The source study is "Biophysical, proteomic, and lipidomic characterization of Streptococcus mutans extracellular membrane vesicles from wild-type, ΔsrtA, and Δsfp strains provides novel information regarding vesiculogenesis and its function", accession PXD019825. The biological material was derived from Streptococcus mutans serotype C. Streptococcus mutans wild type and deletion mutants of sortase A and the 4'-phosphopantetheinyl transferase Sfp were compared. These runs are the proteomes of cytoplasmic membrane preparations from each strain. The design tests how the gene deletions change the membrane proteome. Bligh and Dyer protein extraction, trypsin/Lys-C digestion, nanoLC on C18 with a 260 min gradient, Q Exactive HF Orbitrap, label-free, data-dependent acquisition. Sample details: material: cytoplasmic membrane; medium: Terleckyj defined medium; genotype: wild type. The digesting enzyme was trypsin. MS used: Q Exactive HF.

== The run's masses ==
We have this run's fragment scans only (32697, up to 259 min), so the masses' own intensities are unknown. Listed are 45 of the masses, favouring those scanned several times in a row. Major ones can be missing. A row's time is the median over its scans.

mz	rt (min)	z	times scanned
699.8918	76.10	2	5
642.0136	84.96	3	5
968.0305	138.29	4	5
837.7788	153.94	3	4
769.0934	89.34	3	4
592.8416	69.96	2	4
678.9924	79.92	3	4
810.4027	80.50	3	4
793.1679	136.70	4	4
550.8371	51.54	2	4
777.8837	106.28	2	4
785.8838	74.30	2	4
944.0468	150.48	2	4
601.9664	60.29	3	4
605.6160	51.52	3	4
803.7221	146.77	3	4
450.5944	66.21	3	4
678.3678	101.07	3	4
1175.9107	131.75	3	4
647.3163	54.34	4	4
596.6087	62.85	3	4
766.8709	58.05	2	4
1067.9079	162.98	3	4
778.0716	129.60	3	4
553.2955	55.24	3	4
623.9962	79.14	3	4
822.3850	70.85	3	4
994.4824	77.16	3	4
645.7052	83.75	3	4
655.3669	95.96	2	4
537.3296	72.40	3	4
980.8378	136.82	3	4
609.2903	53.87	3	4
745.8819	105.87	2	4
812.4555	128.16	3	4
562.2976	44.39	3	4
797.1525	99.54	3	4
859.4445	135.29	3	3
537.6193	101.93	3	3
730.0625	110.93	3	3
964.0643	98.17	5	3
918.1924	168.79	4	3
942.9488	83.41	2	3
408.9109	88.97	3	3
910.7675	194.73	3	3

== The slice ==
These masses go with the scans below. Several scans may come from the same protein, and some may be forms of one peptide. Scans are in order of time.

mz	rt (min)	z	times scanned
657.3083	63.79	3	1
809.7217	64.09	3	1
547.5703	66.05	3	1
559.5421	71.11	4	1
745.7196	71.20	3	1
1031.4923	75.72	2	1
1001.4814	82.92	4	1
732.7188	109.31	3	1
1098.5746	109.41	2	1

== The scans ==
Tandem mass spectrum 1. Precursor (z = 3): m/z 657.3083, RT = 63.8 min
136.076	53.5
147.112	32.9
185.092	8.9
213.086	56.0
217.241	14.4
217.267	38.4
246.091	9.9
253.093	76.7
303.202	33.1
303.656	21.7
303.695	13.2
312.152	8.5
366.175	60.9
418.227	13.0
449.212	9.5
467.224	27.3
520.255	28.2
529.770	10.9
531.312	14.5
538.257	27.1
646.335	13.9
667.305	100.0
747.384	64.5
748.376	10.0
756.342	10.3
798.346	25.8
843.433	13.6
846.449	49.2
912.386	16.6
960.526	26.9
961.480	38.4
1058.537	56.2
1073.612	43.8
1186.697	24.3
Plausible peptides:
  DHITAEMNPDVTDIDGVK: 99%
From: D-alanyl-D-alanine carboxypeptidase family protein (IGS65_008015, A0A0A8K896)
Fragment annotation: y1 (147.112) | y3 (303.202) | y4 (418.227) | y5 (531.312) | y6 (646.335) | y7 (747.384) | y8 (846.449) | y9 (961.480) | y10 (1058.537) | y10^2 (529.770) | b2 (253.093) | b3 (366.175) | b4 (467.224) | b5 (538.257) | b6 (667.305) | b7 (798.346) | b8 (912.386) | b4-H2O (449.212) | b5-H2O (520.255) | int(PD-CO) (185.092) | int(PD) (213.086) | int(MN) (246.091) | int(PDV) (312.152)

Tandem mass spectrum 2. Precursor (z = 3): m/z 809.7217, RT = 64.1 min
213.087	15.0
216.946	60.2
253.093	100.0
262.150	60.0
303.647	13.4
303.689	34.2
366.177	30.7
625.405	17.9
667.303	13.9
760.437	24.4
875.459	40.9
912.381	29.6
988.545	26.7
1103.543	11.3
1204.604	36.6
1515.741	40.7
Against scan 1, this peptide measures about 457.24 Da heavier. Shared peaks include that scan's b2, b3, b6 and b8. Shifted by that mass: that scan's y3 to 760.437 (y7 here), y4 to 875.459 (y8 here), y5 to 988.545 (y9 here), y7 to 1204.604 (y11 here).
Plausible peptides:
  DHITAEMNPDVTDIDGVKVDSR: 90%
From: D-alanyl-D-alanine carboxypeptidase family protein (IGS65_008015, A0A0A8K896)
Fragment annotation: y2 (262.150) | y7 (760.437) | y8 (875.459) | y9 (988.545) | y11 (1204.604) | y14 (1515.741) | b2 (253.093) | b3 (366.177) | b6 (667.303) | b8 (912.381) | int(PD) (213.087)

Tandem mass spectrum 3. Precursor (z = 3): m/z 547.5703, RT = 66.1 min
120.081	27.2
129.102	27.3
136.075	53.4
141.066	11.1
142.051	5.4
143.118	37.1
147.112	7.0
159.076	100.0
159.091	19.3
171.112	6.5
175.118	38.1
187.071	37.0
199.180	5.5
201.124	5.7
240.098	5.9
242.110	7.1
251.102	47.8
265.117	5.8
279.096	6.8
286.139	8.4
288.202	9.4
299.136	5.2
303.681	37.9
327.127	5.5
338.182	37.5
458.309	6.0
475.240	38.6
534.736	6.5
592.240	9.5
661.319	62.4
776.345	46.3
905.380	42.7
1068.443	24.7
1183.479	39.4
Plausible peptides:
  DATGIDYEDWHYR: 99%
From: D-alanyl-D-alanine carboxypeptidase family protein (IGS65_008015, A0A0A8K896)
Fragment annotation: y1 (175.118) | y2 (338.182) | y3 (475.240) | y4 (661.319) | y5 (776.345) | y6 (905.380) | y7 (1068.443) | y7^2 (534.736) | y8 (1183.479) | y8^2 (592.240) | b2 (187.071) | b4-H2O (327.127) | a2 (159.076) | int(GI-CO) (143.118) | int(GI) (171.112) | int(DY-CO) (251.102) | int(DY) (279.096) | int(GID) (286.139) | imm. Y (136.075) | imm. W (159.091)

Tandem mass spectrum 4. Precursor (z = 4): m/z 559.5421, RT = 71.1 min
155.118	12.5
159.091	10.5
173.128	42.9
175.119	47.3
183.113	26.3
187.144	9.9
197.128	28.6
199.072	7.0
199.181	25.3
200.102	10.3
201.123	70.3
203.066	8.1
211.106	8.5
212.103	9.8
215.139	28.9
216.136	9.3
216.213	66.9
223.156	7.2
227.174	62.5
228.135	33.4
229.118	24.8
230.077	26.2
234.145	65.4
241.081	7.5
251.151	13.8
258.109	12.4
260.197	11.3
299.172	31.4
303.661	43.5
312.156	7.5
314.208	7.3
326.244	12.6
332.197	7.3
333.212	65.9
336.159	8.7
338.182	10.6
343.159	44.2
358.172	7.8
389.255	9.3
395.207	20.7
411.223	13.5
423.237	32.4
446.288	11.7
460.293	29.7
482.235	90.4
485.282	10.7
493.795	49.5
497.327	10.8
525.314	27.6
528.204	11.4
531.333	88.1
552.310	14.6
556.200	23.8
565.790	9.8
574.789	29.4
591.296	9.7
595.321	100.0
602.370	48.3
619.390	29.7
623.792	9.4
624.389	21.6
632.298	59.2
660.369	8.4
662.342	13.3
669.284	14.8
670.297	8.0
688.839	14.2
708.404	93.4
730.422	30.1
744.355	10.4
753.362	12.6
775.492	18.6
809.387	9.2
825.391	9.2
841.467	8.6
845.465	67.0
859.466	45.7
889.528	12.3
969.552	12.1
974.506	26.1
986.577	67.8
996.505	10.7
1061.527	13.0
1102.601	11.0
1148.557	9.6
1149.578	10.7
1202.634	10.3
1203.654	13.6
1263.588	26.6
Plausible peptides:
  KFLAAAQEIDSSEHLISGYR: 99%
From: D-alanyl-D-alanine carboxypeptidase family protein (IGS65_008015, A0A0A8K896)
Fragment annotation: y1 (175.119) | y2 (338.182) | y3 (395.207) | y4 (482.235) | y5 (595.321) | y6 (708.404) | y7 (845.465) | y7^2 (423.237) | y8 (974.506) | y9 (1061.527) | y10 (1148.557) | y10^2 (574.789) | y11 (1263.588) | y11^2 (632.298) | y12^2 (688.839) | y13^2 (753.362) | b3 (389.255) | b4 (460.293) | b5 (531.333) | b6 (602.370) | b7 (730.422) | b8 (859.466) | y10-H2O^2 (565.790) | y11-NH3^2 (623.792) | y13-H2O^2 (744.355) | b8-H2O (841.467) | int(IS-CO) (173.128) | int(IS-H2O) (183.113) | int(LI-CO) (199.181) | int(AQ) (200.102) | int(IS) (201.123) | int(DS) (203.066) | int(HL-CO) (223.156) | int(LI) (227.174) | int(ID) (229.118) | int(HL) (251.151) | int(QE) (258.109) | int(LIS) (314.208) | int(FLA) (332.197)

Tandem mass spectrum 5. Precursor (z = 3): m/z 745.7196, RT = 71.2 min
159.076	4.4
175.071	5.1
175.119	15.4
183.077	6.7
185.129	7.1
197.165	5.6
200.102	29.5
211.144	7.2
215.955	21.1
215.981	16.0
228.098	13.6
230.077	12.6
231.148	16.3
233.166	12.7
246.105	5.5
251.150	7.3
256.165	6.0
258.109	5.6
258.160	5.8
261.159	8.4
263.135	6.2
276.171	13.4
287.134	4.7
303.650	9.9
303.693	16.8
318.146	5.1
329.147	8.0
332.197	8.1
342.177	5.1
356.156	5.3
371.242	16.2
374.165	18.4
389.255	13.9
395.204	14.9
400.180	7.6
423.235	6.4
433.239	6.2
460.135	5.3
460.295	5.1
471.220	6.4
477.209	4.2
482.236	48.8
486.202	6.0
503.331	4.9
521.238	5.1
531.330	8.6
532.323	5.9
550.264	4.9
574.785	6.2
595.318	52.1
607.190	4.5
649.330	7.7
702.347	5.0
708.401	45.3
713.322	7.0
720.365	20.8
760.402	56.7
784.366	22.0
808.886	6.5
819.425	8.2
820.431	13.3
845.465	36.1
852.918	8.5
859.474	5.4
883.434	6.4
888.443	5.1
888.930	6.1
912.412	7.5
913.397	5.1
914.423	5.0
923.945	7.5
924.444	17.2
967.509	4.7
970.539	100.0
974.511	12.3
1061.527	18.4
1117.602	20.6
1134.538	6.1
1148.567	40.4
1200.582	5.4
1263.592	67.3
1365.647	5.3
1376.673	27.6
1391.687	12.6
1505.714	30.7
Same neutral mass as scan 4, in a different charge state and at about the same time. Recurring here: that scan's y6, y7, y7^2, y8, y9, y10, y10^2 and y11.
Plausible peptides:
  KFLAAAQEIDSSEHLISGYR: 99%
From: D-alanyl-D-alanine carboxypeptidase family protein (IGS65_008015, A0A0A8K896)
Fragment annotation: y1 (175.119) | y3 (395.204) | y4 (482.236) | y5 (595.318) | y6 (708.401) | y7 (845.465) | y7^2 (423.235) | y8 (974.511) | y9 (1061.527) | y10 (1148.567) | y10^2 (574.785) | y11 (1263.592) | y12 (1376.673) | y13 (1505.714) | y15^2 (852.918) | y16^2 (888.443) | y17^2 (923.945) | b2 (276.171) | b3 (389.255) | b4 (460.295) | b5 (531.330) | b8 (859.474) | y14-NH3^2 (808.886) | b2-H2O (258.160) | b3-H2O (371.242) | a5 (503.331) | int(LA) (185.129) | int(AQ) (200.102) | int(FL-CO) (233.166) | int(HL) (251.150) | int(LAA) (256.165) | int(QE) (258.109) | int(FL) (261.159) | int(AQE) (329.147) | int(FLA) (332.197) | int(AAAQ) (342.177) | int(AAQE) (400.180)
Further peaks fit a co-eluting peptide: SSAQFPLPMVNTAK, charge 2, m/z 745.88; its peaks: b2 (175.071) | b4 (374.165) | y4 (433.239) | b5 (521.238) | y7 (760.402) | y9 (970.539) | y10 (1117.602)

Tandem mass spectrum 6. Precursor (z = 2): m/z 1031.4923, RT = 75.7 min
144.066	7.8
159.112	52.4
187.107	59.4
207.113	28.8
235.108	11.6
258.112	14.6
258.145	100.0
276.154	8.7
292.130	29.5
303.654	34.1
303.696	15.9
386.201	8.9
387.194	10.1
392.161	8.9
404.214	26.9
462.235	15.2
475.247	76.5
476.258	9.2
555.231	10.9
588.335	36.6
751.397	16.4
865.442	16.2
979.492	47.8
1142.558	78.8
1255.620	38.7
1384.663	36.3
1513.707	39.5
Plausible peptides:
  SVAYQEELYNNYIAQEK: 99%
From: D-alanyl-D-alanine carboxypeptidase family protein (IGS65_008015, A0A0A8K896)
Fragment annotation: y2 (276.154) | y3 (404.214) | y4 (475.247) | y5 (588.335) | y6 (751.397) | y7 (865.442) | y8 (979.492) | y9 (1142.558) | y10 (1255.620) | y11 (1384.663) | y12 (1513.707) | b2 (187.107) | b3 (258.145) | y3-H2O (386.201) | y3-NH3 (387.194) | a2 (159.112) | int(AY-CO) (207.113) | int(AY) (235.108) | int(YQ) (292.130) | int(VAYQ) (462.235)

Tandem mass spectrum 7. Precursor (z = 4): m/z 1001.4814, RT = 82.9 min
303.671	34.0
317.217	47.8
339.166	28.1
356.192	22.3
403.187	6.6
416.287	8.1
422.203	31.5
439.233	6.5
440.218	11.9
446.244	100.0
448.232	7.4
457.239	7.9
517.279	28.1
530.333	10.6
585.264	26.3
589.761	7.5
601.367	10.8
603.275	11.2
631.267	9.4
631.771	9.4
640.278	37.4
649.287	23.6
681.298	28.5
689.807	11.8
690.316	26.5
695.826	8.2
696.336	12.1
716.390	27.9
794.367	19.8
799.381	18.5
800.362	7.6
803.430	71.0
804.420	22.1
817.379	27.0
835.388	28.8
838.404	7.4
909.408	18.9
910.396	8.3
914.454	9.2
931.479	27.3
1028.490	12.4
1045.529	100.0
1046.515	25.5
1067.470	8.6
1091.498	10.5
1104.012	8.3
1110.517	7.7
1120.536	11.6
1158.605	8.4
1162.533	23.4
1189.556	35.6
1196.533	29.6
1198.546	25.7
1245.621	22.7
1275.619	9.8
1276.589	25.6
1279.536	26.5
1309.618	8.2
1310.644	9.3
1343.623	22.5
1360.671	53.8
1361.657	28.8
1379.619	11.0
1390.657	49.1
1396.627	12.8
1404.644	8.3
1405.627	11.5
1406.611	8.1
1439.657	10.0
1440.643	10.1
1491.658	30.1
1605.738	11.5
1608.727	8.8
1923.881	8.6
Plausible peptides:
  QVQTYSQPPGSSEHQTGLAIDMSTVDSLNQSDANVVAK: 90%
From: D-alanyl-D-alanine carboxypeptidase family protein (IGS65_008015, A0A0A8K896)
Fragment annotation: y3 (317.217) | y4 (416.287) | y5 (530.333) | y6 (601.367) | y7 (716.390) | y8 (803.430) | y9 (931.479) | y10 (1045.529) | y11 (1158.605) | y12 (1245.621) | y13 (1360.671) | b3 (356.192) | b4 (457.239) | b7 (835.388) | b26^2 (1379.619) | y10-NH3 (1028.490) | y13-NH3 (1343.623) | b3-NH3 (339.166) | b4-H2O (439.233) | b4-NH3 (440.218) | b5-NH3 (603.275) | b6-NH3 (690.316) | b7-H2O (817.379) | b8-H2O (914.454) | b20-H2O^2 (1046.515) | b21-H2O^2 (1104.012)

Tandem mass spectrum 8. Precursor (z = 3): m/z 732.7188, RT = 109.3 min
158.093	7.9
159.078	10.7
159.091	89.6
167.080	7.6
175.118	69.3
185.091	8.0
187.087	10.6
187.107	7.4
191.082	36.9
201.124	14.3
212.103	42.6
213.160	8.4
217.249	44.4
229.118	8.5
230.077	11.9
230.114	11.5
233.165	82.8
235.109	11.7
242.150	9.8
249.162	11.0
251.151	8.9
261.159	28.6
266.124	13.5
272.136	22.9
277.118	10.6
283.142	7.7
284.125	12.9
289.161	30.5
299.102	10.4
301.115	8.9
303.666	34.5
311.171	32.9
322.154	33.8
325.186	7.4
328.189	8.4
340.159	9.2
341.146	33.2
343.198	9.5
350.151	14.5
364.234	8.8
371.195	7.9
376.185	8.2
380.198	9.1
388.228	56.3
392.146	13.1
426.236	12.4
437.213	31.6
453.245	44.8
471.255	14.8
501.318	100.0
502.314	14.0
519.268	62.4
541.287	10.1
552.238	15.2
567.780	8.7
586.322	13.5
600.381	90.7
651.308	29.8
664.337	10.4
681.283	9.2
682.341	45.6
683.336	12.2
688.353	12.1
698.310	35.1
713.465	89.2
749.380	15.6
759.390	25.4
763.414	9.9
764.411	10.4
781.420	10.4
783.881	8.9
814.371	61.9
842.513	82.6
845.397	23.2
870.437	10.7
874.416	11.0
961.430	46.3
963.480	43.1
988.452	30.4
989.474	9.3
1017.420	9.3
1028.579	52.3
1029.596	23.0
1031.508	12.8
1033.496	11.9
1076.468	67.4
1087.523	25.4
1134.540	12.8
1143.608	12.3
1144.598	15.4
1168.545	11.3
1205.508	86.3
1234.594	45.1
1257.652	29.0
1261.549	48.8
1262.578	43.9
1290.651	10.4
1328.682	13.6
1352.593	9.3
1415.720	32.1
Plausible peptides:
  QTAGLPNVSANDWELVLVNR: 99%
From: D-alanyl-D-alanine carboxypeptidase family protein (IGS65_008015, A0A0A8K896)
Fragment annotation: y1 (175.118) | y2 (289.161) | y3 (388.228) | y4 (501.318) | y5 (600.381) | y6 (713.465) | y7 (842.513) | y8 (1028.579) | y9 (1143.608) | y10 (1257.652) | y11 (1328.682) | y12 (1415.720) | b2 (230.114) | b5 (471.255) | b7 (682.341) | b8 (781.420) | b12 (1168.545) | y1-NH3 (158.093) | y2-NH3 (272.136) | y13-NH3^2 (749.380) | b2-H2O (212.103) | b3-H2O (283.142) | b3-NH3 (284.125) | b4-H2O (340.159) | b4-NH3 (341.146) | b5-H2O (453.245) | b7-H2O (664.337) | b8-H2O (763.414) | int(SA) (159.078) | int(VS) (187.107) | int(LV) (213.160) | int(ND) (230.077) | int(AGL) (242.150) | int(AND) (301.115) | int(PNV) (311.171) | int(LPN) (325.186) | int(TAGL) (343.198) | imm. W (159.091)

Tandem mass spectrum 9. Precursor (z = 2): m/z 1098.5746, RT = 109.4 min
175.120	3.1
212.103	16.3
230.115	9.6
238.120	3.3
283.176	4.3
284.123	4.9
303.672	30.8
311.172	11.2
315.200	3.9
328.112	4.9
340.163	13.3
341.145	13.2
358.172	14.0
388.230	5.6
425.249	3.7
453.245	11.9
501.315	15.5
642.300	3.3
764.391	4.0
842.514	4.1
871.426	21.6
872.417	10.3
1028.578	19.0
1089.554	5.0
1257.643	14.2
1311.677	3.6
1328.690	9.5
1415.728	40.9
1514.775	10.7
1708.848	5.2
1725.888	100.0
Same neutral mass as scan 8, at another charge and at about the same time. Recurring here: that scan's y1, y3, y4, y7, y8, y10, y11 and y12.
Plausible peptides:
  QTAGLPNVSANDWELVLVNR: 99%
From: D-alanyl-D-alanine carboxypeptidase family protein (IGS65_008015, A0A0A8K896)
Fragment annotation: y1 (175.120) | y3 (388.230) | y4 (501.315) | y7 (842.514) | y8 (1028.578) | y10 (1257.643) | y11 (1328.690) | y12 (1415.728) | y13 (1514.775) | y15 (1725.888) | b2 (230.115) | b4 (358.172) | y11-NH3 (1311.677) | y15-NH3 (1708.848) | b2-H2O (212.103) | b3-NH3 (284.123) | b4-H2O (340.163) | b4-NH3 (341.145) | b5-H2O (453.245) | b8-NH3 (764.391) | parent-H2O^2 (1089.554) | int(PNV) (311.172)

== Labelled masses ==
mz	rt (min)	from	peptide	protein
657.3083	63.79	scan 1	DHITAEMNPDVTDIDGVK	D-alanyl-D-alanine carboxypeptidase family protein (A0A0A8K896)
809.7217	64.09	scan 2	DHITAEMNPDVTDIDGVKVDSR	D-alanyl-D-alanine carboxypeptidase family protein (A0A0A8K896)
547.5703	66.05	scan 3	DATGIDYEDWHYR	D-alanyl-D-alanine carboxypeptidase family protein (A0A0A8K896)
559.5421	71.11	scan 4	KFLAAAQEIDSSEHLISGYR	D-alanyl-D-alanine carboxypeptidase family protein (A0A0A8K896)
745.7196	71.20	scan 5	KFLAAAQEIDSSEHLISGYR	D-alanyl-D-alanine carboxypeptidase family protein (A0A0A8K896)
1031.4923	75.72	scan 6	SVAYQEELYNNYIAQEK	D-alanyl-D-alanine carboxypeptidase family protein (A0A0A8K896)
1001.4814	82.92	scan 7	QVQTYSQPPGSSEHQTGLAIDMSTVDSLNQSDANVVAK	D-alanyl-D-alanine carboxypeptidase family protein (A0A0A8K896)
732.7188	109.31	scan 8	QTAGLPNVSANDWELVLVNR	D-alanyl-D-alanine carboxypeptidase family protein (A0A0A8K896)
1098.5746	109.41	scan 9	QTAGLPNVSANDWELVLVNR	D-alanyl-D-alanine carboxypeptidase family protein (A0A0A8K896)

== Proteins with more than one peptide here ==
- Scans 1, 2, 3, 4, 5, 6, 7, 8 and 9: 7 peptides of D-alanyl-D-alanine carboxypeptidase family protein (IGS65_008015, A0A0A8K896). These scans cover residues 55-96, 103-139, 153-190 and 210-222 of its 249 residues.